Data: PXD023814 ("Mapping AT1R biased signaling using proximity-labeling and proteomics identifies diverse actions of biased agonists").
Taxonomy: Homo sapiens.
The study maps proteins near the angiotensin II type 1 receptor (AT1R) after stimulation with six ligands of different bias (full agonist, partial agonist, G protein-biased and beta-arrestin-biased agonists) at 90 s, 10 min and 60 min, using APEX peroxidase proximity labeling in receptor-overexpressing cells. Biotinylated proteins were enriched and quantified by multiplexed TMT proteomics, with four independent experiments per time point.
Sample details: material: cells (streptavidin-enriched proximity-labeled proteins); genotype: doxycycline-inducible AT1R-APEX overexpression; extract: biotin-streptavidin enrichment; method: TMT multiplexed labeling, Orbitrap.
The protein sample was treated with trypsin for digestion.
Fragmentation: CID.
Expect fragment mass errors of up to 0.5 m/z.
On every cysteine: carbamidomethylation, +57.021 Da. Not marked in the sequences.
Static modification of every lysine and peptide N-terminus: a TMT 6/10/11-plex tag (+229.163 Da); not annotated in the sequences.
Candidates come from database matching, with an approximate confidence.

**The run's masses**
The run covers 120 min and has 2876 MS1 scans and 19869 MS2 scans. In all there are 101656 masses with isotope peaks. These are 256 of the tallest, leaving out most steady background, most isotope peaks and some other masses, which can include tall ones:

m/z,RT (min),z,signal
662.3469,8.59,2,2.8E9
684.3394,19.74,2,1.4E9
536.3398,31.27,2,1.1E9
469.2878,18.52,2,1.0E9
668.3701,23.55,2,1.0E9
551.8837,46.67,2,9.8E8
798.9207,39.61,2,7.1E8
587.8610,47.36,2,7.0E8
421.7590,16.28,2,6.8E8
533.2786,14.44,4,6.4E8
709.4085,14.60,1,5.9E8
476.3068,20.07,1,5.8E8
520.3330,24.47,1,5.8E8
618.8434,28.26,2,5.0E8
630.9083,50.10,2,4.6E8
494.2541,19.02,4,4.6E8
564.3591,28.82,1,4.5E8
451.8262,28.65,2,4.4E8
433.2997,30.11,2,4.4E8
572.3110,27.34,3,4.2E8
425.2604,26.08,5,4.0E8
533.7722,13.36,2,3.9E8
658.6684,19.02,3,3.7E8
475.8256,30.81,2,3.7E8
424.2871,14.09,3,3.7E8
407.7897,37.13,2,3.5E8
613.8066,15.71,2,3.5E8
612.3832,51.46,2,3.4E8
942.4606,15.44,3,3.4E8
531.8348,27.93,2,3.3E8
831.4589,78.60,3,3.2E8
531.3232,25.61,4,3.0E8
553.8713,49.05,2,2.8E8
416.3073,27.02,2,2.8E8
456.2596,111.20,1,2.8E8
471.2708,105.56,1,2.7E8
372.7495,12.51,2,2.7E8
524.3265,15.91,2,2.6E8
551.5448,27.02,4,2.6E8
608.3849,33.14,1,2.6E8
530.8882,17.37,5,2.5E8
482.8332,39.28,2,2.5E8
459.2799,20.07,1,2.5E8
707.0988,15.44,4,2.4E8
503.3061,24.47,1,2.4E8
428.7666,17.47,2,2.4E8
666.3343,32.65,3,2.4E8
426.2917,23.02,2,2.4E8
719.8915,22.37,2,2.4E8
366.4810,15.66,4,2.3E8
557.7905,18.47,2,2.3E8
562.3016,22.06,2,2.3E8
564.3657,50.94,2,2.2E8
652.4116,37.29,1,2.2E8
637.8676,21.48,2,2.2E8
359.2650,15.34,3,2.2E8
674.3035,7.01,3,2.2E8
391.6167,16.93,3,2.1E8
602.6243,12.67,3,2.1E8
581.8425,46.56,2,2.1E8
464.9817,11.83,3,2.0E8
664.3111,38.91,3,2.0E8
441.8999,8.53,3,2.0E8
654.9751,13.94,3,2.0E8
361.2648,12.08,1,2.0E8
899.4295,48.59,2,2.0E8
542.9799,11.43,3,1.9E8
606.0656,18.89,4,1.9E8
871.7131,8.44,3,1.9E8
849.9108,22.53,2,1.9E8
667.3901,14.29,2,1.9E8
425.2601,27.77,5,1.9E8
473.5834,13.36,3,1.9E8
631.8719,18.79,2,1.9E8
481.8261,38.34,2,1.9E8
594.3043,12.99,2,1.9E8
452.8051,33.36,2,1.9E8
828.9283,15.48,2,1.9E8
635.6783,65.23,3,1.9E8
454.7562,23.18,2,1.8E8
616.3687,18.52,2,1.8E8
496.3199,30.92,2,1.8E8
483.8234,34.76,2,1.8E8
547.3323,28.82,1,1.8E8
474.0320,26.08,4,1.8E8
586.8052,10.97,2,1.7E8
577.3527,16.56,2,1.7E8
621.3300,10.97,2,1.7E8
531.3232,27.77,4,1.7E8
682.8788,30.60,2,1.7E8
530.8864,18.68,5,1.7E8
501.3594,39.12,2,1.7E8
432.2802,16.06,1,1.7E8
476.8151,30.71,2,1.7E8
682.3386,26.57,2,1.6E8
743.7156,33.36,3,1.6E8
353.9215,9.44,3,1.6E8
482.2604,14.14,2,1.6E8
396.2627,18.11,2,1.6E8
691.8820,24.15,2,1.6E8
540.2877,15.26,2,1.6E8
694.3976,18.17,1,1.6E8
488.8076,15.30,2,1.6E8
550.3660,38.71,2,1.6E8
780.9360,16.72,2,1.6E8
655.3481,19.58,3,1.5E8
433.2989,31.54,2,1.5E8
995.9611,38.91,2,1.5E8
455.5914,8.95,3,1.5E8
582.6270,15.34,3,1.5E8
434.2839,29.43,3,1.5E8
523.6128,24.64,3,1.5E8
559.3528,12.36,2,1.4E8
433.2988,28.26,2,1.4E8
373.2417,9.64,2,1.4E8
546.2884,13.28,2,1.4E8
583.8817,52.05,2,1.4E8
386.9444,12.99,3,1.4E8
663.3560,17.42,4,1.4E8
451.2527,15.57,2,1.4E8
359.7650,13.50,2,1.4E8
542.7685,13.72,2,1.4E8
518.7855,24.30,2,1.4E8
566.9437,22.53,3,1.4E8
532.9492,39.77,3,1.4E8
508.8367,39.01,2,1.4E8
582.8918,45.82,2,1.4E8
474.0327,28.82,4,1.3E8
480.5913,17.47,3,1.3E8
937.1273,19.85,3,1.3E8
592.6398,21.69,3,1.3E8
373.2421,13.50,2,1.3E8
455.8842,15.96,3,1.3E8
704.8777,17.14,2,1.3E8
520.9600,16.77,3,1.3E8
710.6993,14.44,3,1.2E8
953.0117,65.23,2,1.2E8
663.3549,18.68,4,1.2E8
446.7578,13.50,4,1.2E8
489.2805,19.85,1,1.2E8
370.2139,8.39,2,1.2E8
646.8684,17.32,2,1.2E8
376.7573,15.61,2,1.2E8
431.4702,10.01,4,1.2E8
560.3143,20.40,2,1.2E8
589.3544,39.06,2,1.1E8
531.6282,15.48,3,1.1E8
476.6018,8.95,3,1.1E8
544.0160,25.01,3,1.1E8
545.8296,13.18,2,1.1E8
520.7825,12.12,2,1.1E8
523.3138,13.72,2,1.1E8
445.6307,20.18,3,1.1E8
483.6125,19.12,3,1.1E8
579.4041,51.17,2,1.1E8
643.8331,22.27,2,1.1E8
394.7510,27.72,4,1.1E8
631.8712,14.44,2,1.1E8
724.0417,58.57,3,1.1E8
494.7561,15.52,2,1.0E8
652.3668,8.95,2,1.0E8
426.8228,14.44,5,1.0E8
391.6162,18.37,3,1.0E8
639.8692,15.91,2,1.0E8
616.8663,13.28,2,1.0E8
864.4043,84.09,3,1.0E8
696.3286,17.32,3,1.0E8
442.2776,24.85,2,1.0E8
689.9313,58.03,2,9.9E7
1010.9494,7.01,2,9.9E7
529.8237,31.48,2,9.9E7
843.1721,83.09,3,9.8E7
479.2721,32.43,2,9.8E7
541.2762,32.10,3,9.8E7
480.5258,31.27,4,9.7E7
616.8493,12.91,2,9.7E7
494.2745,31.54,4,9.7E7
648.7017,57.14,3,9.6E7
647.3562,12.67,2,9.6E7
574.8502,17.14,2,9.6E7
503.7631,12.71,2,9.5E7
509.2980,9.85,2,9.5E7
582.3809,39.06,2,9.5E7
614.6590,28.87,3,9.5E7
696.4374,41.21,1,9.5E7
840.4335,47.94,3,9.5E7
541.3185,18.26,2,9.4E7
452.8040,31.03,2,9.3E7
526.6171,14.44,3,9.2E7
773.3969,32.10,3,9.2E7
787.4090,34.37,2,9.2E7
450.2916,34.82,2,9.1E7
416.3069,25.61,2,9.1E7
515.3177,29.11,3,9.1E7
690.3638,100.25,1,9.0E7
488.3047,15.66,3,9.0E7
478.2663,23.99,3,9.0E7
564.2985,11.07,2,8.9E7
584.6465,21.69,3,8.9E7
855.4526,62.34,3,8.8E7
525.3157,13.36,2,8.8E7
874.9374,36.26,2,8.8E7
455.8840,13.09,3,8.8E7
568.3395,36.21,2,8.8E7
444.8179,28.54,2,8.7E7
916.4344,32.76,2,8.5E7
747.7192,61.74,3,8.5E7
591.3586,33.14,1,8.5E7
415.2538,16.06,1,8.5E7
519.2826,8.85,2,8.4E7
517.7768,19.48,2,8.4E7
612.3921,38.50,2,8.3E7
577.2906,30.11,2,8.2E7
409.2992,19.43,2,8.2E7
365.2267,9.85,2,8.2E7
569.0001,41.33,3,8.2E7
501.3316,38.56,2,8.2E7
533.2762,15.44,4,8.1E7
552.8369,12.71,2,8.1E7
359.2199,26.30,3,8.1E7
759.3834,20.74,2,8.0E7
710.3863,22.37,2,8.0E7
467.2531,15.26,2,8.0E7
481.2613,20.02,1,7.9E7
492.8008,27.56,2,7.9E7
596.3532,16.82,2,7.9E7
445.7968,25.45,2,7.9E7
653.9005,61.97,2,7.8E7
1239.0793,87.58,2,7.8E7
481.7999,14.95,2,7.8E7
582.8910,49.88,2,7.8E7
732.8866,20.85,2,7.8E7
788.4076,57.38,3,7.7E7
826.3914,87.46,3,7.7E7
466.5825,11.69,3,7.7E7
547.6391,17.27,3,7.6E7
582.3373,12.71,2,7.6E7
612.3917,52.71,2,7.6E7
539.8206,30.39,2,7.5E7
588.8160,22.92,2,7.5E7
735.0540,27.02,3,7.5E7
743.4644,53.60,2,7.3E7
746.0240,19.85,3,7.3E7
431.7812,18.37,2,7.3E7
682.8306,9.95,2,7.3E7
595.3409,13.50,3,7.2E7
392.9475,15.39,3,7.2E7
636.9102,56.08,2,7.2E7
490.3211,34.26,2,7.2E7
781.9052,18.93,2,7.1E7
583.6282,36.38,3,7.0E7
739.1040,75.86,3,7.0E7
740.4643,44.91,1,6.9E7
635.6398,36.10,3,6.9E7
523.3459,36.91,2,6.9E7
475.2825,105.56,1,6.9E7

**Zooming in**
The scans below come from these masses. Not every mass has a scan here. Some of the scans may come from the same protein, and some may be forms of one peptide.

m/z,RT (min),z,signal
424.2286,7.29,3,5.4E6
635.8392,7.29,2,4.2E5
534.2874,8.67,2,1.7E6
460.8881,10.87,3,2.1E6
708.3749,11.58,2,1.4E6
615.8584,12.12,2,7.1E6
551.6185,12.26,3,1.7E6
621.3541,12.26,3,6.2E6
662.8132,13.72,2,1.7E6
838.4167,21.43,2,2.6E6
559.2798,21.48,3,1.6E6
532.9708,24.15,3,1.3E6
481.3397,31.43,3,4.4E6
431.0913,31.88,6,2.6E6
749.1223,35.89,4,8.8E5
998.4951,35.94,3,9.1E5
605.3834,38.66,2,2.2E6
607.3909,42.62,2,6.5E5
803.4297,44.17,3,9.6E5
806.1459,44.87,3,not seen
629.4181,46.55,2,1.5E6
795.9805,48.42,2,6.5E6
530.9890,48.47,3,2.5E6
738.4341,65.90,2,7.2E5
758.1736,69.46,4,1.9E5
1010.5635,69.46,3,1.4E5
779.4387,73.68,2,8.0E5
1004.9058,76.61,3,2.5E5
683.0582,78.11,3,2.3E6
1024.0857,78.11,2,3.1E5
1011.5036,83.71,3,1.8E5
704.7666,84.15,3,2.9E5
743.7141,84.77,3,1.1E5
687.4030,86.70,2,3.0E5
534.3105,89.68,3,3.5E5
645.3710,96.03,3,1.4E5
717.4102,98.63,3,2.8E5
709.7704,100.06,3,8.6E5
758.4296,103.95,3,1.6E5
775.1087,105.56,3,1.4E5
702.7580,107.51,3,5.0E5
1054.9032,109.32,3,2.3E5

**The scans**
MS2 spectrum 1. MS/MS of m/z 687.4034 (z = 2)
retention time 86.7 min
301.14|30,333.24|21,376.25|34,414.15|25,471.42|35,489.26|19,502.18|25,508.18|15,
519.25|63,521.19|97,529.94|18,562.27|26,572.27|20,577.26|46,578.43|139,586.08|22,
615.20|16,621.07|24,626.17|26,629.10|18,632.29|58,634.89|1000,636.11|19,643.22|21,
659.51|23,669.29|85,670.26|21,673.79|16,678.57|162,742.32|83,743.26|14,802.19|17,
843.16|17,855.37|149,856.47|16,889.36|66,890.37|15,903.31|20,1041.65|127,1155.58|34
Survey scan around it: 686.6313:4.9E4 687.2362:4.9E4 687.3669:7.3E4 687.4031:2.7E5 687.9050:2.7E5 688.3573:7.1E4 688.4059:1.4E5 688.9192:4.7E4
Assignment: QITGLLWNLS
Reliability: secure, 99%
Alternative assignments: none close
Source protein: a variant or close relative of Plakophilin-2 (PKP2, Q99959)
Assigned peaks:
m/z 678.57: precursor-H2O++
m/z 855.37: b6
m/z 1041.65: b7
m/z 742.32: b5
m/z 519.25: y4
m/z 632.29: y5
m/z 471.42: b2
m/z 1155.58: b8
m/z 502.18: y4-NH3
m/z 333.24: y3
m/z 903.31: y8
m/z 856.47: b6 13C
m/z 743.26: b5 13C

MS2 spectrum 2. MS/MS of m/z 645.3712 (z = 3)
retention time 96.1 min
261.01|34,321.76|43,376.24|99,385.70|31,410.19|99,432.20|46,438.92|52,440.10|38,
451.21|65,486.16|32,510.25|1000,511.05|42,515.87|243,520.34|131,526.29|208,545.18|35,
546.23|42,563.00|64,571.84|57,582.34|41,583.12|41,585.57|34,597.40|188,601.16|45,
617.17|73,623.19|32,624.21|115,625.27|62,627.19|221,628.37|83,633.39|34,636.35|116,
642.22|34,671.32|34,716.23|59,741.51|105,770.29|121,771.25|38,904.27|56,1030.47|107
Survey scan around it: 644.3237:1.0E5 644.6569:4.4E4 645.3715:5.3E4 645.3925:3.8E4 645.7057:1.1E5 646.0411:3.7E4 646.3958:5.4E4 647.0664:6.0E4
Assignment: SLQLVMEYVPLGSLR
Reliability: secure, 99%
Alternative assignments: none close
Source protein: Non-receptor tyrosine-protein kinase TYK2 (TYK2, P29597)
Assigned peaks:
m/z 515.87: b7++
m/z 597.40: b8++
m/z 770.29: b5
m/z 624.21: y6-H2O
m/z 1030.47: b7
m/z 741.51: y7
m/z 904.27: y8
m/z 432.20: y4
m/z 321.76: y6++
m/z 771.25: b5 13C
m/z 545.18: y5
m/z 671.32: b4
m/z 642.22: y6

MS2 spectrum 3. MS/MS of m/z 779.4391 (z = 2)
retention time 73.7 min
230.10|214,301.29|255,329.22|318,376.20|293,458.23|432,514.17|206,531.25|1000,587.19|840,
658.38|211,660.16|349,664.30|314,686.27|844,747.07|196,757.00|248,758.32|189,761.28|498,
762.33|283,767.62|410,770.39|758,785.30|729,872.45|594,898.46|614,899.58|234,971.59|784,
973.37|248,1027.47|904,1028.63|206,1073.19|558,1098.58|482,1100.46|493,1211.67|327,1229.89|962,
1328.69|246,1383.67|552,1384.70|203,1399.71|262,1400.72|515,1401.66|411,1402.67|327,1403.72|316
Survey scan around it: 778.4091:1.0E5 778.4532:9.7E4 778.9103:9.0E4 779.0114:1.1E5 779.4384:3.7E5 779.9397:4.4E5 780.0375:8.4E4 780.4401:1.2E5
Assignment: VEEVVLEAIGDR
Reliability: secure, 99%
Alternative assignments: none close
Source protein: Paralemmin-3 (PALM3, A6NDB9)
Assigned peaks:
m/z 531.25: y5
m/z 1027.47: b7
m/z 686.27: b4
m/z 587.19: b3
m/z 971.59: y9
m/z 770.39: precursor-H2O++
m/z 785.30: b5
m/z 898.46: b6
m/z 872.45: y8
m/z 1383.67: b11
m/z 1100.46: y10
m/z 1098.58: b8
m/z 458.23: b2
m/z 660.16: y6
m/z 1211.67: b9
m/z 329.22: b1
m/z 301.29: a1
m/z 899.58: b6 13C
m/z 658.38: a4
m/z 514.17: y5-NH3
m/z 1028.63: b7 13C
m/z 1384.70: b11 13C

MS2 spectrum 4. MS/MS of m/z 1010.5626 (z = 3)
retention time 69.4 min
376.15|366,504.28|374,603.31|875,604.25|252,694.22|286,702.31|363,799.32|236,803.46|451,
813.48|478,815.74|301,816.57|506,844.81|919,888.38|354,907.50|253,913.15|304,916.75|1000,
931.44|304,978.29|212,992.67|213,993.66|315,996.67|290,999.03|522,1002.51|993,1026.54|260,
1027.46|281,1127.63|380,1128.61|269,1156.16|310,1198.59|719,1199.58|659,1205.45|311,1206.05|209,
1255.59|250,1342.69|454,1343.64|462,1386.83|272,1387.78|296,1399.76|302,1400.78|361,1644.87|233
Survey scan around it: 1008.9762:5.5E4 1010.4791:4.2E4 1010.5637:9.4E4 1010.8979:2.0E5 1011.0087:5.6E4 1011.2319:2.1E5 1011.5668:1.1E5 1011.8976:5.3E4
Assignment: SLGALQNLTAGSGPM[Oxidation]PTSVAQTVVQK
Reliability: secure, 99%
Alternative assignments: none close
Source protein: Plakophilin-2 (PKP2, Q99959)
Assigned peaks:
m/z 916.75: y16++
m/z 1002.51: y7
m/z 844.81: y14++
m/z 603.31: y3
m/z 1198.59: b10
m/z 1199.58: b10 13C
m/z 813.48: b15-H2O++
m/z 1343.64: b12 13C
m/z 1342.69: b12
m/z 803.46: y5
m/z 1127.63: b9
m/z 504.28: y2
m/z 376.15: y1
m/z 702.31: y4
m/z 888.38: y15++
m/z 931.44: y6
m/z 1399.76: b13
m/z 815.74: y13++
m/z 1387.78: y11 13C
m/z 694.22: y11++
m/z 1386.83: y11
m/z 1128.61: b9 13C
m/z 1026.54: b8
m/z 907.50: y16-H2O++
m/z 604.25: y3 13C
m/z 1255.59: b11
m/z 799.32: b6

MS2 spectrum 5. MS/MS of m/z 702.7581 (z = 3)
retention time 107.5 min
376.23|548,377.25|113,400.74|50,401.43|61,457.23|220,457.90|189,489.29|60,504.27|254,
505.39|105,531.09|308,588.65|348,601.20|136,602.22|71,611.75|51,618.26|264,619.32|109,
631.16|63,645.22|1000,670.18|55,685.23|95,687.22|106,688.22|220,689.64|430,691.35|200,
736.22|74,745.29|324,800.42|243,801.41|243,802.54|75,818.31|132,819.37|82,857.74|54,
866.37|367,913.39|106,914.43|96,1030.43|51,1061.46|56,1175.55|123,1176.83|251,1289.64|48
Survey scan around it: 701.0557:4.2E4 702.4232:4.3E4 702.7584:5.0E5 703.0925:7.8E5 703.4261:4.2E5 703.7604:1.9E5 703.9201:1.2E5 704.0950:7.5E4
Assignment: SLGSLILFDILSNQK
Reliability: secure, 99%
Alternative assignments: none close
Source protein: SEC23-interacting protein (SEC23IP, Q9Y6Y8)
Assigned peaks:
m/z 645.22: b10++
m/z 376.23: y1
m/z 866.37: b14++
m/z 588.65: b9++
m/z 745.29: b12++
m/z 531.09: b8++
m/z 618.26: y3
m/z 504.27: y2
m/z 800.42: b6
m/z 457.23: b7++
m/z 688.22: y4-NH3
m/z 601.20: y3-NH3
m/z 818.31: y5
m/z 1175.55: b9
m/z 377.25: y1 13C
m/z 619.32: y3 13C
m/z 687.22: b5
m/z 913.39: b7
m/z 505.39: y2 13C
m/z 819.37: y5 13C
m/z 602.22: y3-NH3 13C
m/z 1289.64: y9-NH3

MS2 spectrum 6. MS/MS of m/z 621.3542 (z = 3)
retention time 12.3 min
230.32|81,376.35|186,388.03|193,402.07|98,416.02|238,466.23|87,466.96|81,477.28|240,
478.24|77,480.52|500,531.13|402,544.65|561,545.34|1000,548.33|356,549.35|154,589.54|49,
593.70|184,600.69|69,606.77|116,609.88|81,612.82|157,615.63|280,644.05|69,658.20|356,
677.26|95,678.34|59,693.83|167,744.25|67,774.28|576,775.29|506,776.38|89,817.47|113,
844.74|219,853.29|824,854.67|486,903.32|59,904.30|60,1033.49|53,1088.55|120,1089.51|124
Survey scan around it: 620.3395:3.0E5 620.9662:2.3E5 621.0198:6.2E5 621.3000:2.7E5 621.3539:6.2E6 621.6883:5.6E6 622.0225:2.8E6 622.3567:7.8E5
Assignment: KGGEEEPEATK
Reliability: secure, 99%
Alternative assignments: none close
Source protein: Paralemmin-3 (PALM3, A6NDB9)
Assigned peaks:
m/z 774.28: y5
m/z 544.65: b6++
m/z 480.52: b5++
m/z 548.33: y3
m/z 658.20: b8++
m/z 615.63: precursor-H2O+++
m/z 477.28: y2
m/z 416.02: b4++
m/z 388.03: y5++
m/z 376.35: y1
m/z 593.70: b7++
m/z 693.83: b9++
m/z 549.35: y3 13C
m/z 1088.55: b6
m/z 677.26: y4
m/z 609.88: y9++
m/z 478.24: y2 13C
m/z 600.69: y9-H2O++
m/z 744.25: b10++
m/z 903.32: y6

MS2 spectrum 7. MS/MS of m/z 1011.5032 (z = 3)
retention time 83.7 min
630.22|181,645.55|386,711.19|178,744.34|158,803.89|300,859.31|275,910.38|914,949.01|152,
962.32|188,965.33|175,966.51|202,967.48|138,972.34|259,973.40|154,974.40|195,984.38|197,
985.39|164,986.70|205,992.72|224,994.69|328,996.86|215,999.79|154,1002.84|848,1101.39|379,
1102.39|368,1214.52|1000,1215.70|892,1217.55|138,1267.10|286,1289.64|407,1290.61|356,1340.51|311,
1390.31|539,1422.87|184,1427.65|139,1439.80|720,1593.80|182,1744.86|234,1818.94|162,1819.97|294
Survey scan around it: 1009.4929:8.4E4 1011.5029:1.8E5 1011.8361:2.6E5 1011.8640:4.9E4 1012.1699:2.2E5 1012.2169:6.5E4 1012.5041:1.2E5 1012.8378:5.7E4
Assignment: GIDDNLDEIPDGEMPQVDHLVFVVH
Reliability: secure, 99%
Alternative assignments: none close
Source protein: SEC23-interacting protein (SEC23IP, Q9Y6Y8)
Assigned peaks:
m/z 1214.52: b9
m/z 910.38: y16++
m/z 1215.70: b9 13C
m/z 1289.64: y11
m/z 645.55: y11++
m/z 1101.39: b8
m/z 1290.61: y11 13C
m/z 1340.51: b22++
m/z 803.89: y14++
m/z 1267.10: b21++
m/z 972.34: b7
m/z 966.51: y17++
m/z 630.22: b4
m/z 711.19: y12++
m/z 965.33: y8
m/z 1818.94: y16
m/z 744.34: b5
m/z 973.40: b7 13C
m/z 1217.55: b20++

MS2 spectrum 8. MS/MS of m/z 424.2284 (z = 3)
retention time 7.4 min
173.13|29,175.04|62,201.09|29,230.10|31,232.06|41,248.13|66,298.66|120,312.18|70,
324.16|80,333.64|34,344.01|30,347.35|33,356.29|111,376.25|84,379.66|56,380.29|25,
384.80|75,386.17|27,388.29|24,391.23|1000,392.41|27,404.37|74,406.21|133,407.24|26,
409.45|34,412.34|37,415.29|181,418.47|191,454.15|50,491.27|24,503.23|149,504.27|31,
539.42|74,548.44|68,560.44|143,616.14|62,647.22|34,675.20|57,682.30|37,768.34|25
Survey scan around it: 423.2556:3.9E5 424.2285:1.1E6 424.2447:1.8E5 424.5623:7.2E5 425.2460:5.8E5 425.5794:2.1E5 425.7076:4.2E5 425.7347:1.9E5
Assignment: SSVGN[Deamidated]GNLHR
Reliability: secure, 98%
Alternative assignments: none close
Source protein: Plakophilin-2 (PKP2, Q99959)
Assigned peaks:
m/z 418.47: precursor-H2O+++
m/z 503.23: b3
m/z 560.44: b4
m/z 298.66: y5++
m/z 356.29: y6++
m/z 376.25: a2
m/z 384.80: y7++
m/z 404.37: b2
m/z 539.42: y4
m/z 312.18: y2
m/z 175.04: y1
m/z 675.20: b5
m/z 504.27: b3 13C
m/z 768.34: y7

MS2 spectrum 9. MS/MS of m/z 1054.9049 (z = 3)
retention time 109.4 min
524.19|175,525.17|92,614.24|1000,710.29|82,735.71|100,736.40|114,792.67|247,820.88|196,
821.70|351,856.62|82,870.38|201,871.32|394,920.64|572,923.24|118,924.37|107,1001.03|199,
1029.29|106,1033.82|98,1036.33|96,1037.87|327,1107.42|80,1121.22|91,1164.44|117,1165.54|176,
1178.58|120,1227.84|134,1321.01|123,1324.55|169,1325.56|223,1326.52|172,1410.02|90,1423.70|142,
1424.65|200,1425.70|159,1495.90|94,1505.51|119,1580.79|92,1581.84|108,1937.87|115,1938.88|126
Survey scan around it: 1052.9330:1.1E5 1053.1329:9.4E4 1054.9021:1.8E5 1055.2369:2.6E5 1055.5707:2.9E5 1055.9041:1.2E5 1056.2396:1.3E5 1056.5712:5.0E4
Assignment: VQAEKPDIMLGVVCGALNVADAMFR
Reliability: secure, 99%
Alternative assignments: none close
Source protein: Acetyl-CoA carboxylase 2 (ACACB, O00763)
Assigned peaks:
m/z 614.24: b7++
m/z 792.67: b10++
m/z 870.38: b12++
m/z 820.88: b11++
m/z 524.19: y4
m/z 1324.55: y12
m/z 1423.70: y13
m/z 923.24: y8
m/z 1164.44: y11
m/z 736.40: b9++
m/z 1036.33: y9
m/z 710.29: y6
m/z 1107.42: y10

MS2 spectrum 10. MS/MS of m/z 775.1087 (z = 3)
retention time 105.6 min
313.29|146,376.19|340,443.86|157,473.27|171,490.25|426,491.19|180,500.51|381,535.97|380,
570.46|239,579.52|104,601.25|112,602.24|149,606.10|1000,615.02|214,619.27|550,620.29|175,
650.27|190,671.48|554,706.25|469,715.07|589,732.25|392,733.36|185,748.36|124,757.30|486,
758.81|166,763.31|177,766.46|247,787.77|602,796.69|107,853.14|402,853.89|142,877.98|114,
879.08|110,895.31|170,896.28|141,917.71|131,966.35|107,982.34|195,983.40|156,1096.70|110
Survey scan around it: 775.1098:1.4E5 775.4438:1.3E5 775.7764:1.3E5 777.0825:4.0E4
Assignment: MVVAQQLASALSYLENK
Reliability: probable, 90%
Alternative assignments: none close
Source protein: Non-receptor tyrosine-protein kinase TYK2 (TYK2, P29597)
Assigned peaks:
m/z 606.10: b10-H2O++
m/z 715.07: b12++
m/z 671.48: b11++
m/z 619.27: y3
m/z 490.25: y2
m/z 853.14: b14++
m/z 732.25: y4
m/z 535.97: b8++
m/z 376.19: y1
m/z 570.46: b9-H2O++
m/z 615.02: b10++
m/z 982.34: y6 or y16++
m/z 733.36: y4 13C
m/z 491.19: y2 13C
m/z 620.29: y3 13C
m/z 473.27: y2-NH3
m/z 895.31: y5
m/z 443.86: b6++
m/z 602.24: y3-NH3 or a4
m/z 917.71: b15++
m/z 601.25: y3-H2O
m/z 796.69: b13++
m/z 579.52: b9++

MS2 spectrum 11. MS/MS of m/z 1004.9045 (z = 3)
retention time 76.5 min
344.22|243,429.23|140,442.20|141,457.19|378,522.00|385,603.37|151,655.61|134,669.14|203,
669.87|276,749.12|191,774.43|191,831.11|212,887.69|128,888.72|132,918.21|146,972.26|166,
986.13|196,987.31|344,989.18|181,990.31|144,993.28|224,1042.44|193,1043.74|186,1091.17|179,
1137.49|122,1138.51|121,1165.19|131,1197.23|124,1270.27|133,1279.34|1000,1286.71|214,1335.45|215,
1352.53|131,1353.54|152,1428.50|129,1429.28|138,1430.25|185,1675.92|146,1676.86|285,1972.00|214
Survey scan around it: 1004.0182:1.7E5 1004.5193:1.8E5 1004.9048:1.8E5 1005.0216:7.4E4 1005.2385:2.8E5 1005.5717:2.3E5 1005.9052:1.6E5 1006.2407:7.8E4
Assignment: NIPMKPPTPLLNTTSSLSGYPLGR
Reliability: secure, 99%
Alternative assignments: none close
Source protein: Pleckstrin homology-like domain family B member 2 (PHLDB2, Q86SQ0)
Assigned peaks:
m/z 522.00: b5++
m/z 457.19: b2
m/z 669.87: b8++
m/z 344.22: b1
m/z 1335.45: y23++ or y13-NH3
m/z 1286.71: b20++
m/z 831.11: b11++
m/z 986.13: y19++
m/z 1042.44: b5
m/z 774.43: b10++
m/z 749.12: y7
m/z 989.18: b14++
m/z 1675.92: y16
m/z 442.20: y4
m/z 429.23: a2
m/z 888.72: y17++
m/z 1352.53: y13
m/z 887.69: b12++
m/z 1137.49: y11

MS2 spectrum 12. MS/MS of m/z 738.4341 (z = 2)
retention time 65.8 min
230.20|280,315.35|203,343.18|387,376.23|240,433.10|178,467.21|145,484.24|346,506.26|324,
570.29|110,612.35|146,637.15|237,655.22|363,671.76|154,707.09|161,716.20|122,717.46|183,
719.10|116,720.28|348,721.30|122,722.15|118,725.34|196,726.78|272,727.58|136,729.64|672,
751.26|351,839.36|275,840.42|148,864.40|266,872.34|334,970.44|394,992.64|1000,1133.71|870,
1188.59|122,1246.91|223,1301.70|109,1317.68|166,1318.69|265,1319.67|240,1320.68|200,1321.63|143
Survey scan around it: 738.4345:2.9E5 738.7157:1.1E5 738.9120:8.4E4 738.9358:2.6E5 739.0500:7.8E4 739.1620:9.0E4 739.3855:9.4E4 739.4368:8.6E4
Assignment: LYMNLQPVLR
Reliability: secure, 99%
Alternative assignments: none close
Source protein: FERM domain-containing protein 6 (FRMD6, Q96NE9)
Assigned peaks:
m/z 992.64: b6
m/z 1133.71: y9
m/z 729.64: precursor-H2O++
m/z 970.44: y8
m/z 343.18: b1
m/z 751.26: b4
m/z 484.24: y4
m/z 506.26: b2
m/z 839.36: y7
m/z 864.40: b5
m/z 637.15: b3
m/z 725.34: y6
m/z 840.42: y7 13C
m/z 612.35: y5
m/z 467.21: y4-NH3
m/z 1188.59: b8
m/z 1301.70: b9

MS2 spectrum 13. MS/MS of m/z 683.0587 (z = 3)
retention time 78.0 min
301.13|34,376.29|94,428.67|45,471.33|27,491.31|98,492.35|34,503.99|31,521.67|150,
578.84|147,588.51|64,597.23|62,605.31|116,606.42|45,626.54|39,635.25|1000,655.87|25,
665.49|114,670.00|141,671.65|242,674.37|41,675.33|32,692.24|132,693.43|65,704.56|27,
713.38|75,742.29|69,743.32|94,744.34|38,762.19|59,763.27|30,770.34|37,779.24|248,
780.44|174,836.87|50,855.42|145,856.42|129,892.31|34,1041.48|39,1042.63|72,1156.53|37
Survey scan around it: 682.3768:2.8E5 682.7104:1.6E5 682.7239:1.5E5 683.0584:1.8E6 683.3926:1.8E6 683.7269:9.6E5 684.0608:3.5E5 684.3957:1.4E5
Compared with scan 1, the neutral mass is about 673.36 Da heavier. Recurring here: scan 1's b2, b5, b6 and b7.
Assignment: QITGLLWNLSSNDK
Reliability: secure, 99%
Alternative assignments: none close
Source protein: a variant or close relative of Plakophilin-2 (PKP2, Q99959)
Assigned peaks:
m/z 635.25: b9++
m/z 779.24: y5
m/z 521.67: b7++
m/z 578.84: b8++
m/z 855.42: b6
m/z 692.24: y4
m/z 605.31: y3
m/z 491.31: y2
m/z 376.29: y1
m/z 742.29: b5
m/z 693.43: y4 13C
m/z 762.19: y5-NH3
m/z 606.42: y3 13C
m/z 674.37: y4-H2O
m/z 1041.48: b7
m/z 892.31: y6
m/z 492.35: y2 13C
m/z 503.99: y7++
m/z 763.27: y5-NH3 13C
m/z 471.33: b2

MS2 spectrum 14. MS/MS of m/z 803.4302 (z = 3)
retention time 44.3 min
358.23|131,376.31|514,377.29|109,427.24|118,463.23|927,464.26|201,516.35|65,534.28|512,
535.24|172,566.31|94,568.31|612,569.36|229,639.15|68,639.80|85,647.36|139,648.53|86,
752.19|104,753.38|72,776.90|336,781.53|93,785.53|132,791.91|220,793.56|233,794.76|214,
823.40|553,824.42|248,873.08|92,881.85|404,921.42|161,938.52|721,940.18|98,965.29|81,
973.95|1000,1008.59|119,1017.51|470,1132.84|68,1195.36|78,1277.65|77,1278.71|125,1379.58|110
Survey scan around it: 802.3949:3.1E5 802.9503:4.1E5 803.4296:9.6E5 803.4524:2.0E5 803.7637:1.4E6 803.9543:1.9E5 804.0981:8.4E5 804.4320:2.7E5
Assignment: QPLPSAPENNPEEELASK
Reliability: secure, 99%
Alternative assignments: none close
Source protein: Aurora kinase A (AURKA, O14965)
Assigned peaks:
m/z 973.95: b16++
m/z 463.23: y2
m/z 568.31: b3
m/z 823.40: b6
m/z 376.31: y1
m/z 534.28: y3
m/z 881.85: b14++
m/z 824.42: b6 13C
m/z 793.56: y12++
m/z 569.36: b3 13C
m/z 464.26: y2 13C
m/z 535.24: y3 13C
m/z 921.42: y15++
m/z 647.36: y4
m/z 358.23: b1 or y1-H2O
m/z 427.24: a2
m/z 377.29: y1 13C
m/z 752.19: b12++
m/z 566.31: y8++
m/z 639.80: b10++
m/z 1277.65: b10
m/z 516.35: y3-H2O

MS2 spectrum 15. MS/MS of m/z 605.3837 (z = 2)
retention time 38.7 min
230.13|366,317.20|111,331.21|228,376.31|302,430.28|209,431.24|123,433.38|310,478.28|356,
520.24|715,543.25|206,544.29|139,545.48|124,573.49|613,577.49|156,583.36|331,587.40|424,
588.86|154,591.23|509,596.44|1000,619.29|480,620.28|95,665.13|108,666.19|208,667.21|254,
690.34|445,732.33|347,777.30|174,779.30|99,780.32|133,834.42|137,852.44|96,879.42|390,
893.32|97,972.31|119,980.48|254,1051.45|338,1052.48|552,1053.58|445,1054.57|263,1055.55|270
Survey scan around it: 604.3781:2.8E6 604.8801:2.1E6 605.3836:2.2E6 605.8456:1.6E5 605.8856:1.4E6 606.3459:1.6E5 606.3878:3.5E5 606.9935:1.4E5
Assignment: TFLVSGK
Reliability: secure, 99%
Alternative assignments: none close
Source protein: FYVE, RhoGEF and PH domain-containing protein 1 (FGD1, P98174)
Assigned peaks:
m/z 596.44: precursor-H2O++
m/z 520.24: y3
m/z 591.23: b3
m/z 619.29: y4
m/z 690.34: b4
m/z 879.42: y6
m/z 478.28: b2
m/z 732.33: y5
m/z 433.38: y2
m/z 376.31: y1
m/z 331.21: b1
m/z 777.30: b5
m/z 834.42: b6
m/z 620.28: y4 13C

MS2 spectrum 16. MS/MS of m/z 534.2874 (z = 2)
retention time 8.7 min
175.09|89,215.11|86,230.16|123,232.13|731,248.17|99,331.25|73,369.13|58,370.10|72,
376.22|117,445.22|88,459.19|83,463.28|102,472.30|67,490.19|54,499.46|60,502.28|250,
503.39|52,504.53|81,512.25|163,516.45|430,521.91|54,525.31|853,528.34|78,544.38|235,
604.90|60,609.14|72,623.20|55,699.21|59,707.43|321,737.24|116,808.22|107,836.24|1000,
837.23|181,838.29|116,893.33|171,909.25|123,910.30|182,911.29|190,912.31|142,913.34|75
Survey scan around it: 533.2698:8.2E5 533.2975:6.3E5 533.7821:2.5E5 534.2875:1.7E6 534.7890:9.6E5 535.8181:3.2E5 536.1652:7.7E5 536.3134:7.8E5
Assignment: TNVYEGR
Reliability: secure, 99%
Alternative assignments: none close
Source protein: Non-receptor tyrosine-protein kinase TYK2 (TYK2, P29597)
Assigned peaks:
m/z 836.24: b5
m/z 525.31: precursor-H2O++
m/z 232.13: y2
m/z 516.45: a3
m/z 707.43: b4
m/z 544.38: b3
m/z 837.23: b5 13C
m/z 893.33: b6
m/z 737.24: y6
m/z 175.09: y1
m/z 445.22: b2
m/z 215.11: y2-NH3
m/z 331.25: b1
m/z 369.13: y6++
m/z 623.20: y5

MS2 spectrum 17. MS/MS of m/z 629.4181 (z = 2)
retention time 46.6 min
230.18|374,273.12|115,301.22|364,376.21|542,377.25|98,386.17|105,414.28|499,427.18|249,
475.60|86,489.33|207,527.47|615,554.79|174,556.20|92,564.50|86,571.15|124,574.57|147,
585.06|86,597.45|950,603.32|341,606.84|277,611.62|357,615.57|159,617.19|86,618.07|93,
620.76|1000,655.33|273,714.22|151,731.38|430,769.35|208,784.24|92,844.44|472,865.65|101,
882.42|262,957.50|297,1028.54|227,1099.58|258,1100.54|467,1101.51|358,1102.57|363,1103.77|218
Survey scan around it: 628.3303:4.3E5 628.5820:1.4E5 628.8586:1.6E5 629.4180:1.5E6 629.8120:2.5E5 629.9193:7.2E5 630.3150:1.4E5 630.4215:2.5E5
Assignment: ALLQNLK
Reliability: secure, 99%
Alternative assignments: none close
Source protein: Syntaxin-8 (STX8, Q9UNK0)
Assigned peaks:
m/z 620.76: precursor-H2O++
m/z 527.47: b3
m/z 376.21: y1
m/z 414.28: b2
m/z 844.44: y5
m/z 731.38: y4
m/z 301.22: b1
m/z 603.32: y3
m/z 957.50: y6
m/z 655.33: b4
m/z 882.42: b6
m/z 769.35: b5
m/z 489.33: y2
m/z 273.12: a1
m/z 386.17: a2
m/z 377.25: y1 13C

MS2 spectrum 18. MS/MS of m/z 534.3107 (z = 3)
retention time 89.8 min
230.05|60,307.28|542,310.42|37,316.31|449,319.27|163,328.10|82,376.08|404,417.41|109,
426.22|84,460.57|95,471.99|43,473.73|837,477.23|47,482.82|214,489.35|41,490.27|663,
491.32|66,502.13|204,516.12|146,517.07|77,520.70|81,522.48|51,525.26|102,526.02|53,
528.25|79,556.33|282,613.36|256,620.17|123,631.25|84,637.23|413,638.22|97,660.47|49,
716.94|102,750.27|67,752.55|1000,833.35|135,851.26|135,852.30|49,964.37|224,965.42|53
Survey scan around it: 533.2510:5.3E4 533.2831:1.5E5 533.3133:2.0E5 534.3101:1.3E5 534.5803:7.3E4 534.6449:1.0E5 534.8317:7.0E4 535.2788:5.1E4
Assignment: MEIFTLFNK
Reliability: secure, 98%
Alternative assignments: none close
Source protein: Raftlin (RFTN1, Q14699)
Assigned peaks:
m/z 473.73: b6-H2O++
m/z 490.27: y2
m/z 637.23: y3
m/z 376.08: y1
m/z 556.33: y7++ or b7++
m/z 613.36: b8++
m/z 964.37: b6
m/z 482.82: b6++
m/z 319.27: y3++
m/z 833.35: b5-H2O or y5-H2O
m/z 851.26: b5 or y5
m/z 620.17: y3-NH3
m/z 638.22: y3 13C
m/z 426.22: y5++ or b5++
m/z 528.25: precursor-H2O+++
m/z 491.32: y2 13C
m/z 965.42: b6 13C

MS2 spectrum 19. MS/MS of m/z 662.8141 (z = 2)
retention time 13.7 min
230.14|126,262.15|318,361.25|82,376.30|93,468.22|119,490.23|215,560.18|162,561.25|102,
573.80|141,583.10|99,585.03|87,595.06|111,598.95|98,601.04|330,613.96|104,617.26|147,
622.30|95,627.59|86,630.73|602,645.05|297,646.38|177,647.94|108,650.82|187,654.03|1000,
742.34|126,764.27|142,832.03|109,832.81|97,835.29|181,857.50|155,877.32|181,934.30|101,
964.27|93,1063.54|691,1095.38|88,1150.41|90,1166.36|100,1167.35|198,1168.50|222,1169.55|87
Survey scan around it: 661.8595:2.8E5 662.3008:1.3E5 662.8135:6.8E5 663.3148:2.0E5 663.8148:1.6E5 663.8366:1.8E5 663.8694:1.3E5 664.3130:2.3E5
Assignment: MENCLGESR
Reliability: secure, 99%
Alternative assignments: none close
Source protein: LIM domain and actin-binding protein 1 (LIMA1, Q9UHB6)
Assigned peaks:
m/z 654.03: precursor-H2O++
m/z 1063.54: b7
m/z 262.15: y2
m/z 490.23: b2
m/z 877.32: b5
m/z 835.29: y7
m/z 764.27: b4
m/z 561.25: y5
m/z 934.30: b6
m/z 964.27: y8
m/z 1150.41: b8
m/z 361.25: b1 or y6++

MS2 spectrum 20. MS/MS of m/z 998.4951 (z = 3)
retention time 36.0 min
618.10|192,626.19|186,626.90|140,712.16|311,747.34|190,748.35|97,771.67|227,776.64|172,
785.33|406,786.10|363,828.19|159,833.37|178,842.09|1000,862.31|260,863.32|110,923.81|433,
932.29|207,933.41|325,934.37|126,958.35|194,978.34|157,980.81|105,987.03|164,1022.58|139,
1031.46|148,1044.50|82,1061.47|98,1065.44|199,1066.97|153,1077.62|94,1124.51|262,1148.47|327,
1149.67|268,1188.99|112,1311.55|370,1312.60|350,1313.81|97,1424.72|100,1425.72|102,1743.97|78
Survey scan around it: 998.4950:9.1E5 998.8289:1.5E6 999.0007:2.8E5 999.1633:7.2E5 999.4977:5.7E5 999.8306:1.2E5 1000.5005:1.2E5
Assignment: TGPIQDHTGDGNFIYSQADENQK
Reliability: secure, 99%
Alternative assignments: none close
Source protein: Neuropilin-1 (NRP1, O14786)
Assigned peaks:
m/z 842.09: b14++
m/z 923.81: b15++
m/z 785.33: b13++
m/z 1311.55: y9
m/z 1312.60: y9 13C
m/z 1148.47: y8
m/z 933.41: y6
m/z 712.16: b12++
m/z 1124.51: b19++
m/z 862.31: y5
m/z 747.34: y4
m/z 626.19: b10++
m/z 833.37: b14-NH3++ or b14-H2O++
m/z 978.34: b7
m/z 1066.97: b18++
m/z 1031.46: b17++
m/z 934.37: y6 13C
m/z 1188.99: b20++
m/z 863.32: y5 13C
m/z 1425.72: y10 13C
m/z 1424.72: y10
m/z 1061.47: y7
m/z 748.35: y4 13C
m/z 1044.50: y7-NH3

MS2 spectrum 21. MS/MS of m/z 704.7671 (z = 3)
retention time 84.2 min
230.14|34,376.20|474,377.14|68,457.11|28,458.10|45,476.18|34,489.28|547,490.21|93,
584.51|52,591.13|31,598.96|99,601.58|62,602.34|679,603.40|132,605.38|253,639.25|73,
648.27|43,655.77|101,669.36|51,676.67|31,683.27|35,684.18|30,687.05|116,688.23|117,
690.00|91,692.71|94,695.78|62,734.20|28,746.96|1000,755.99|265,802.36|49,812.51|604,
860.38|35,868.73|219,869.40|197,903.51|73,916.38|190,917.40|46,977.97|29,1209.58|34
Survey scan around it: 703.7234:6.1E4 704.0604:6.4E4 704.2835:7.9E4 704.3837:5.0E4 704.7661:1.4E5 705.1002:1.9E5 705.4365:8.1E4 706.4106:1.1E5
Assignment: LNIVSCPPVTTVLIK
Reliability: secure, 99%
Alternative assignments: none close
Source protein: Amyloid-beta A4 precursor protein-binding family A member 2 (APBA2, Q99767)
Assigned peaks:
m/z 746.96: b12-H2O++
m/z 602.34: y3
m/z 812.51: b13++
m/z 489.28: y2
m/z 376.20: y1
m/z 755.99: b12++
m/z 605.38: b9++
m/z 868.73: b14++
m/z 916.38: b6
m/z 603.40: y3 13C
m/z 655.77: b10++
m/z 598.96: y9++
m/z 490.21: y2 13C
m/z 903.51: y6
m/z 377.14: y1 13C
m/z 669.36: b4
m/z 802.36: y5
m/z 917.40: b6 13C
m/z 1209.58: b9
m/z 457.11: b2

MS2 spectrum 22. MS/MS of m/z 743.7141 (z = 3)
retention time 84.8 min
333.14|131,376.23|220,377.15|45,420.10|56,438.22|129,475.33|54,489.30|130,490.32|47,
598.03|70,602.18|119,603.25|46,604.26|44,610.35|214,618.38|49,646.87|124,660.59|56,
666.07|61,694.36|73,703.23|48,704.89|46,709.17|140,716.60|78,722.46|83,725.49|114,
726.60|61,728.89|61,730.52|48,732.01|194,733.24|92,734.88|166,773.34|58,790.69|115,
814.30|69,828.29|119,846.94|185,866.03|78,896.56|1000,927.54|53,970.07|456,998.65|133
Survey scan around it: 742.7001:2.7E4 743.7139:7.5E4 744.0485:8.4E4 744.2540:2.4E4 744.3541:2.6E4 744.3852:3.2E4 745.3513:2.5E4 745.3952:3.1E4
Assignment: no reliable match

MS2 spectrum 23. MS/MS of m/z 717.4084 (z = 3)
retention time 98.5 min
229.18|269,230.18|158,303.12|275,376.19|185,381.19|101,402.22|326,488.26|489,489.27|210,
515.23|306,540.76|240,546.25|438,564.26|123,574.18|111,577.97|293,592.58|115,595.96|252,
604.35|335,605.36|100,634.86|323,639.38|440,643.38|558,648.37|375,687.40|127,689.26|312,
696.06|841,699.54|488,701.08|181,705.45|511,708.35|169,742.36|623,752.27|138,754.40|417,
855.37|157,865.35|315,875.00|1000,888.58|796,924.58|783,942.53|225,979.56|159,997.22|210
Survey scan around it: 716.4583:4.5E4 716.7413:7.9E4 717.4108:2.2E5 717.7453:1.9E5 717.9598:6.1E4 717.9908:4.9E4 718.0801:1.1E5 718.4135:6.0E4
Assignment: EVFFINTQSIVQLVQR
Reliability: secure, 99%
Alternative assignments: none close
Source protein: Acetyl-CoA carboxylase 2 (ACACB, O00763)
Assigned peaks:
m/z 875.00: b13++
m/z 696.06: b10-H2O++
m/z 924.58: b14++
m/z 742.36: y6
m/z 643.38: y5
m/z 639.38: b9-H2O++
m/z 754.40: b11++
m/z 648.37: b9++
m/z 402.22: y3
m/z 865.35: b5
m/z 515.23: y4
m/z 303.12: y2
m/z 595.96: b8-H2O++
m/z 540.76: b7++
m/z 942.53: y8
m/z 979.56: b6 or b15-H2O++
m/z 855.37: y7
m/z 752.27: b4

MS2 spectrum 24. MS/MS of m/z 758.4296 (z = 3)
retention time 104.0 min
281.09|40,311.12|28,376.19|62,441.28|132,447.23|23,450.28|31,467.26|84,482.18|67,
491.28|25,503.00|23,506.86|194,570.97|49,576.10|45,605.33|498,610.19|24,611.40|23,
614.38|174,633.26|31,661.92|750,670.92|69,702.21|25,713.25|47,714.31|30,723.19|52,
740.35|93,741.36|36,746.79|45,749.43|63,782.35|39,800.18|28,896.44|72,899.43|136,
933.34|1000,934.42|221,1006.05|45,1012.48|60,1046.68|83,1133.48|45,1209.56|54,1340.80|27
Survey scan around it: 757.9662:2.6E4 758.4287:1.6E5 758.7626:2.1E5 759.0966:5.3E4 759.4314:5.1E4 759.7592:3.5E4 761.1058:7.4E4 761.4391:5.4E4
Assignment: LAEAVSVIQSIPIFNETGR
Reliability: secure, 99%
Alternative assignments: none close
Source protein: Very-long-chain (3R)-3-hydroxyacyl-CoA dehydratase 3 (HACD3, Q9P035)
Assigned peaks:
m/z 933.34: y8
m/z 661.92: b11-H2O++
m/z 605.33: b10-H2O++
m/z 934.42: y8 13C
m/z 506.86: b8++
m/z 614.38: b10++ or b4
m/z 899.43: b7
m/z 441.28: b7-H2O++
m/z 467.26: y8++
m/z 670.92: b11++
m/z 1012.48: b8
m/z 1209.56: b10-H2O
m/z 723.19: y6
m/z 713.25: b5
m/z 1133.48: y10
m/z 576.10: y5
m/z 782.35: b6-H2O
m/z 1340.80: b11

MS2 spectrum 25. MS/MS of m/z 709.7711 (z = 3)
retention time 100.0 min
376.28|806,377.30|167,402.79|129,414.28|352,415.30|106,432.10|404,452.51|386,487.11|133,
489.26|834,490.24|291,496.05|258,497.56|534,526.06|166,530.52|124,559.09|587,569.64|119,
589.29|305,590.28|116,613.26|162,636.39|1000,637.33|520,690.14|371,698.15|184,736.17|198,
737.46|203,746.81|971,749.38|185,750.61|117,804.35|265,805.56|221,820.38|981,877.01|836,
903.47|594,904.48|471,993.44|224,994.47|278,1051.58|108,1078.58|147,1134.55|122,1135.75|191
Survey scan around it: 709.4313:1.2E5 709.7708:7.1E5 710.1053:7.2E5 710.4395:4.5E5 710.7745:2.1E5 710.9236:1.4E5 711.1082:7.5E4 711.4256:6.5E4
Assignment: IAPPPVVSSGPFLFIK
Reliability: secure, 99%
Alternative assignments: none close
Source protein: Neuropilin-1 (NRP1, O14786)
Assigned peaks:
m/z 636.39: y3
m/z 820.38: b14++
m/z 746.81: b13++
m/z 877.01: b15++
m/z 489.26: y2
m/z 376.28: y1
m/z 903.47: b7
m/z 637.33: y3 13C
m/z 690.14: b12++
m/z 414.28: b2
m/z 490.24: y2 13C
m/z 804.35: b6
m/z 496.05: b8++
m/z 993.44: y6
m/z 737.46: b13-H2O++
m/z 749.38: y4
m/z 377.30: y1 13C
m/z 526.06: y7++
m/z 613.26: y9++
m/z 402.79: b6++
m/z 530.52: b9-H2O++
m/z 1134.55: b10
m/z 569.64: y8++
m/z 415.30: b2 13C

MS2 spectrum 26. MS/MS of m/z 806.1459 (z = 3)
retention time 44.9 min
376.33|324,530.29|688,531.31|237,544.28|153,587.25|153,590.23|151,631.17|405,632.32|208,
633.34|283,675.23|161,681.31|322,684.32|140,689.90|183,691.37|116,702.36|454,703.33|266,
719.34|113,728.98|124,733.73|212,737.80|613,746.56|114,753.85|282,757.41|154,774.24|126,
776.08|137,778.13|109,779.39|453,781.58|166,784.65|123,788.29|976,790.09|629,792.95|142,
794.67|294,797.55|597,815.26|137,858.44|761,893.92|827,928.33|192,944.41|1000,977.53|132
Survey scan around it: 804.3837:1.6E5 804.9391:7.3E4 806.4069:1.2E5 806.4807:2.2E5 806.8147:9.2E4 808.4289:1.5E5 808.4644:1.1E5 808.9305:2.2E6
Assignment: KPLTSNCTIQIATPGK
Reliability: probable, 90%
Alternative assignments: none close
Source protein: WD repeat-containing protein 43 (WDR43, Q15061)
Assigned peaks:
m/z 944.41: b13++
m/z 893.92: b12++
m/z 858.44: b11++
m/z 530.29: y3
m/z 737.80: b9++
m/z 797.55: b3
m/z 702.36: y5
m/z 631.17: y4
m/z 376.33: y1
m/z 681.31: b8++
m/z 703.33: y5 13C
m/z 531.31: y3 13C
m/z 632.32: y4 13C
m/z 587.25: b1
m/z 684.32: b2 or y5-H2O

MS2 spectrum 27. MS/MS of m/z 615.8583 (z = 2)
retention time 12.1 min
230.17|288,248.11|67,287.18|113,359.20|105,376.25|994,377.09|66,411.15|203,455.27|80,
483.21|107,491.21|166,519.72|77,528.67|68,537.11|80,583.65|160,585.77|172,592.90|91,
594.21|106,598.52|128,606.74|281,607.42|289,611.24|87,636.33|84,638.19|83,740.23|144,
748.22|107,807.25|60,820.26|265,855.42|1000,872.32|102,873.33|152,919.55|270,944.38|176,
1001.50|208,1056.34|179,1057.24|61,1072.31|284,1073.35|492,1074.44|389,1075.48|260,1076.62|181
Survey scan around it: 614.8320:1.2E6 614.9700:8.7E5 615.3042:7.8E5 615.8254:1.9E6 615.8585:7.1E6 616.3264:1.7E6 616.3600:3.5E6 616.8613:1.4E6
Assignment: GPVQEDK
Reliability: secure, 98%
Alternative assignments: none close
Source protein: Raftlin (RFTN1, Q14699)
Assigned peaks:
m/z 855.42: b6
m/z 376.25: y1
m/z 606.74: precursor-H2O++
m/z 944.38: y6
m/z 491.21: y2
m/z 740.23: b5
m/z 287.18: b1
m/z 748.22: y4
m/z 483.21: b3
m/z 594.21: b4-NH3
m/z 359.20: y1-NH3
m/z 611.24: b4
m/z 455.27: a3
m/z 377.09: y1 13C

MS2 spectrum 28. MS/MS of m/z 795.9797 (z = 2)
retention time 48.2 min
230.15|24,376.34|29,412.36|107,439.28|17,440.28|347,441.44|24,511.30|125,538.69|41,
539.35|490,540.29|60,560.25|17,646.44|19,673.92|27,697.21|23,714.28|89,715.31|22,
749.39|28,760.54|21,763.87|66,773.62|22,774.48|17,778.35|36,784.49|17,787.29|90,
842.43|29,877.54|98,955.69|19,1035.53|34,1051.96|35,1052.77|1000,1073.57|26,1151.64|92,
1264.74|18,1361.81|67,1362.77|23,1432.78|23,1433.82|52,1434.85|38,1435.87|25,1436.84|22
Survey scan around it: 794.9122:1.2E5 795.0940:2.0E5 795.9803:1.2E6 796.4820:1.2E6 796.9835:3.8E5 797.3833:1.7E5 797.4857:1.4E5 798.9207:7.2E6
Assignment: PLVPLQPVTQNR
Reliability: secure, 99%
Alternative assignments: none close
Source protein: Plakophilin-2 (PKP2, Q99959)
Assigned peaks:
m/z 1052.77: y9
m/z 539.35: b3
m/z 440.28: b2
m/z 511.30: a3
m/z 412.36: a2
m/z 877.54: b6
m/z 1151.64: y10
m/z 787.29: precursor-H2O++
m/z 714.28: y6
m/z 540.29: b3 13C
m/z 1035.53: y9-NH3
m/z 842.43: y7
m/z 749.39: b5
m/z 1073.57: b8
m/z 441.44: b2 13C
m/z 715.31: y6 13C
m/z 1264.74: y11

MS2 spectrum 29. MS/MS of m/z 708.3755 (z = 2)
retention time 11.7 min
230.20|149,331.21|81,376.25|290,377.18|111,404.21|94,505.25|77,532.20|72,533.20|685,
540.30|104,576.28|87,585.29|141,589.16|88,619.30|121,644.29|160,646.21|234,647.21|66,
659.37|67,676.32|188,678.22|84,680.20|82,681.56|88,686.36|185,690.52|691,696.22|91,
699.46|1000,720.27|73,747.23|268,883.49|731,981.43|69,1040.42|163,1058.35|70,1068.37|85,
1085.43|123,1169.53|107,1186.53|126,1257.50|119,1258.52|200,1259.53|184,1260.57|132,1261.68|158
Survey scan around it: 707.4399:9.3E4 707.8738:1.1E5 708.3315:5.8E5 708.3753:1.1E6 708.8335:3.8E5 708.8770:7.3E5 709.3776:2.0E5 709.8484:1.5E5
Assignment: TSDYTNEK
Reliability: secure, 99%
Alternative assignments: none close
Source protein: Rho GTPase-activating protein 12 (ARHGAP12, Q8IWW6)
Assigned peaks:
m/z 699.46: precursor-H2O++
m/z 883.49: y5
m/z 533.20: b3
m/z 376.25: y1
m/z 1040.42: b7
m/z 1085.43: y7
m/z 619.30: y3
m/z 696.22: b4
m/z 1068.37: y7-NH3
m/z 678.22: b4-H2O
m/z 331.21: b1
m/z 720.27: y4
m/z 981.43: y6-NH3

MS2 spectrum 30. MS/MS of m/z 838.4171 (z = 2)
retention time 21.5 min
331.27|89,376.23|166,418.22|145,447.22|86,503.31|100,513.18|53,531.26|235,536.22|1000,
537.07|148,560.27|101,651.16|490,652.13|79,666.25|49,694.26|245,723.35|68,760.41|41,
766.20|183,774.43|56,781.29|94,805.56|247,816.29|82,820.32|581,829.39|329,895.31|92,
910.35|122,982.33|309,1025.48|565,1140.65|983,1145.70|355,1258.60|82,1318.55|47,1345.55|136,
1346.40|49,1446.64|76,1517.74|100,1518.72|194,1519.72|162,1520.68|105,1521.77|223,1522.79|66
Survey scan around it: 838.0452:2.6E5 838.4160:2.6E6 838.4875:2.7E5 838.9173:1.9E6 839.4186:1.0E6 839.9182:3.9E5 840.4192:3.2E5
Assignment: TSLYSEDDCK
Reliability: secure, 99%
Alternative assignments: none close
Source protein: Acetyl-CoA carboxylase 2 (ACACB, O00763)
Assigned peaks:
m/z 536.22: y2
m/z 1140.65: b8
m/z 1025.48: b7
m/z 651.16: y3
m/z 1145.70: y7
m/z 829.39: precursor-H2O++
m/z 982.33: y6
m/z 694.26: b4
m/z 531.26: b3
m/z 766.20: y4
m/z 376.23: y1
m/z 537.07: y2 13C
m/z 418.22: b2
m/z 1345.55: y9
m/z 910.35: b6
m/z 503.31: a3
m/z 781.29: b5
m/z 895.31: y5
m/z 331.27: b1
m/z 1258.60: y8
m/z 652.13: y3 13C
m/z 513.18: b3-H2O
m/z 666.25: a4
m/z 1346.40: y9 13C

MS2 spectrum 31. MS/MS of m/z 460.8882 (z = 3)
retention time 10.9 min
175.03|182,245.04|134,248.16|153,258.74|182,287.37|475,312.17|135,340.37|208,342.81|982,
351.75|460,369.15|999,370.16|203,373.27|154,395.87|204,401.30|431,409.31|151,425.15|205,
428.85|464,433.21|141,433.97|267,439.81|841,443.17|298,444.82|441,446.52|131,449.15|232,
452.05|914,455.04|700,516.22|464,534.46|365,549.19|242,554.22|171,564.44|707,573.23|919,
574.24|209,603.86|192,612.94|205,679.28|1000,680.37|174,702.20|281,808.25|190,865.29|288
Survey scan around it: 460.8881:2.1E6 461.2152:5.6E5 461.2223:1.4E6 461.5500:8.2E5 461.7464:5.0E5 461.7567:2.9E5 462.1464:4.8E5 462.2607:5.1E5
Assignment: GNYDEGFGHR
Reliability: secure, 99%
Alternative assignments: none close
Source protein: LIM domain and actin-binding protein 1 (LIMA1, Q9UHB6)
Assigned peaks:
m/z 679.28: b4
m/z 369.15: y3
m/z 573.23: y5
m/z 564.44: b3
m/z 455.04: precursor-H2O+++
m/z 287.37: y5++
m/z 516.22: y4
m/z 351.75: y6++
m/z 401.30: b2
m/z 865.29: b6
m/z 702.20: y6
m/z 574.24: y5 13C
m/z 395.87: b5-H2O++
m/z 370.16: y3 13C
m/z 603.86: b9++
m/z 808.25: b5
m/z 258.74: y4++
m/z 175.03: y1
m/z 680.37: b4 13C
m/z 373.27: a2
m/z 409.31: y7++
m/z 433.21: b6++
m/z 312.17: y2

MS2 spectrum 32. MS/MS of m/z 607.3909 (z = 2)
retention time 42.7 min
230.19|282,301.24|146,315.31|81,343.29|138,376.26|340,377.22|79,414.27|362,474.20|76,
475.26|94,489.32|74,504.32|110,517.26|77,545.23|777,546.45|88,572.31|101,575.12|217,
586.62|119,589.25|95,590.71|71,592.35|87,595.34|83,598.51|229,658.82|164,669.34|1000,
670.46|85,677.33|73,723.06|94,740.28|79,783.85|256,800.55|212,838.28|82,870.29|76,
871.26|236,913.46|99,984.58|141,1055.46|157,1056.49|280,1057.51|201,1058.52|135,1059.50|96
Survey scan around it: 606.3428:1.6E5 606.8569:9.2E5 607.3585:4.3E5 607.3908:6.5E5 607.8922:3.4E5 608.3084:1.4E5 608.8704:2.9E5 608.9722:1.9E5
Assignment: ALMPPVK
Reliability: secure, 99%
Alternative assignments: none close
Source protein: Rho GTPase-activating protein 12 (ARHGAP12, Q8IWW6)
Assigned peaks:
m/z 669.34: y4
m/z 545.23: b3
m/z 414.27: b2
m/z 376.26: y1
m/z 598.51: precursor-H2O++
m/z 800.55: y5
m/z 301.24: b1
m/z 572.31: y3
m/z 913.46: y6
m/z 475.26: y2
m/z 670.46: y4 13C
m/z 377.22: y1 13C
m/z 517.26: a3

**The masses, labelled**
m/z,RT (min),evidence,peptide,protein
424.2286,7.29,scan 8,SSVGN[Deamidated]GNLHR,PKP2
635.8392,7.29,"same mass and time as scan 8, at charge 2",SSVGN[Deamidated]GNLHR,PKP2
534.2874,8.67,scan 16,TNVYEGR,TYK2
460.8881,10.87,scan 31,GNYDEGFGHR,LIMA1
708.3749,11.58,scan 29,TSDYTNEK,ARHGAP12
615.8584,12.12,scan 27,GPVQEDK,RFTN1
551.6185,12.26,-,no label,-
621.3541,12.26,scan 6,KGGEEEPEATK,PALM3
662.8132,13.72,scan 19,MENCLGESR,LIMA1
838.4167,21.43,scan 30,TSLYSEDDCK,ACACB
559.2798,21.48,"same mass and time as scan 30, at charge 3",TSLYSEDDCK,ACACB
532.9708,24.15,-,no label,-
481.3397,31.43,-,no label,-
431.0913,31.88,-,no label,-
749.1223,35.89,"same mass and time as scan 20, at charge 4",TGPIQDHTGDGNFIYSQADENQK,NRP1
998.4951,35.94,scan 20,TGPIQDHTGDGNFIYSQADENQK,NRP1
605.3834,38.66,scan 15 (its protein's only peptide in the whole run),TFLVSGK,FGD1 (rests on one peptide)
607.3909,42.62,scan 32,ALMPPVK,ARHGAP12
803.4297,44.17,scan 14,QPLPSAPENNPEEELASK,AURKA
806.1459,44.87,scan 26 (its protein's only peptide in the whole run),KPLTSNCTIQIATPGK,WDR43 (rests on one peptide)
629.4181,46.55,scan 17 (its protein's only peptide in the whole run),ALLQNLK,STX8 (rests on one peptide)
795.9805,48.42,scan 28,PLVPLQPVTQNR,PKP2
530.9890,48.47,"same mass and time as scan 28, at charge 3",PLVPLQPVTQNR,PKP2
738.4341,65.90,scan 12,LYMNLQPVLR,FRMD6
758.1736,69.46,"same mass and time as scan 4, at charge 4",SLGALQNLTAGSGPM[Oxidation]PTSVAQTVVQK,PKP2
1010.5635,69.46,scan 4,SLGALQNLTAGSGPM[Oxidation]PTSVAQTVVQK,PKP2
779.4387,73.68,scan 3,VEEVVLEAIGDR,PALM3
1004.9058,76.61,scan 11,NIPMKPPTPLLNTTSSLSGYPLGR,PHLDB2
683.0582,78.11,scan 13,QITGLLWNLSSNDK,a variant or close relative of PKP2
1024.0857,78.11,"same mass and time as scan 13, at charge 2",QITGLLWNLSSNDK,a variant or close relative of PKP2
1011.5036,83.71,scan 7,GIDDNLDEIPDGEMPQVDHLVFVVH,SEC23IP
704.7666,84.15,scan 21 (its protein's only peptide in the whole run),LNIVSCPPVTTVLIK,APBA2 (rests on one peptide)
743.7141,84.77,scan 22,no label,-
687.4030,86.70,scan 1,QITGLLWNLS,a variant or close relative of PKP2
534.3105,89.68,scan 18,MEIFTLFNK,RFTN1
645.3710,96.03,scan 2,SLQLVMEYVPLGSLR,TYK2
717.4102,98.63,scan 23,EVFFINTQSIVQLVQR,ACACB
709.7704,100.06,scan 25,IAPPPVVSSGPFLFIK,NRP1
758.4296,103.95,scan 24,LAEAVSVIQSIPIFNETGR,HACD3
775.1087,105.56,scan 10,MVVAQQLASALSYLENK,TYK2
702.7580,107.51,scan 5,SLGSLILFDILSNQK,SEC23IP
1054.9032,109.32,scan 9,VQAEKPDIMLGVVCGALNVADAMFR,ACACB

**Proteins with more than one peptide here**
- Scans 1, 4, 8, 13 and 28: 5 peptides of Plakophilin-2 (PKP2, Q99959) or of its close relatives.
- Scans 2, 10 and 16: 3 peptides of Non-receptor tyrosine-protein kinase TYK2 (TYK2, P29597). These scans cover residues 601-607, 712-728 and 973-987 of its 1187 residues.
- Scans 3 and 6: 2 peptides of Paralemmin-3 (PALM3, A6NDB9). These scans cover residues 244-255 and 491-501 of its 673 residues.
- Scans 5 and 7: 2 peptides of SEC23-interacting protein (SEC23IP, Q9Y6Y8). These scans cover residues 427-451 and 583-597 of its 1000 residues.
- Scans 9, 23 and 30: 3 peptides of Acetyl-CoA carboxylase 2 (ACACB, O00763). These scans cover residues 764-788, 1102-1117 and 1404-1413 of its 2458 residues.
- Scans 18 and 27: 2 peptides of Raftlin (RFTN1, Q14699). These scans cover residues 277-285 and 510-516 of its 578 residues.
- Scans 19 and 31: 2 peptides of LIM domain and actin-binding protein 1 (LIMA1, Q9UHB6). These scans cover residues 161-169 and 450-459 of its 759 residues.
- Scans 20 and 25: 2 peptides of Neuropilin-1 (NRP1, O14786). These scans cover residues 107-122 and 680-702 of its 923 residues.
- Scans 29 and 32: 2 peptides of Rho GTPase-activating protein 12 (ARHGAP12, Q8IWW6). These scans cover residues 76-82 and 356-363 of its 846 residues.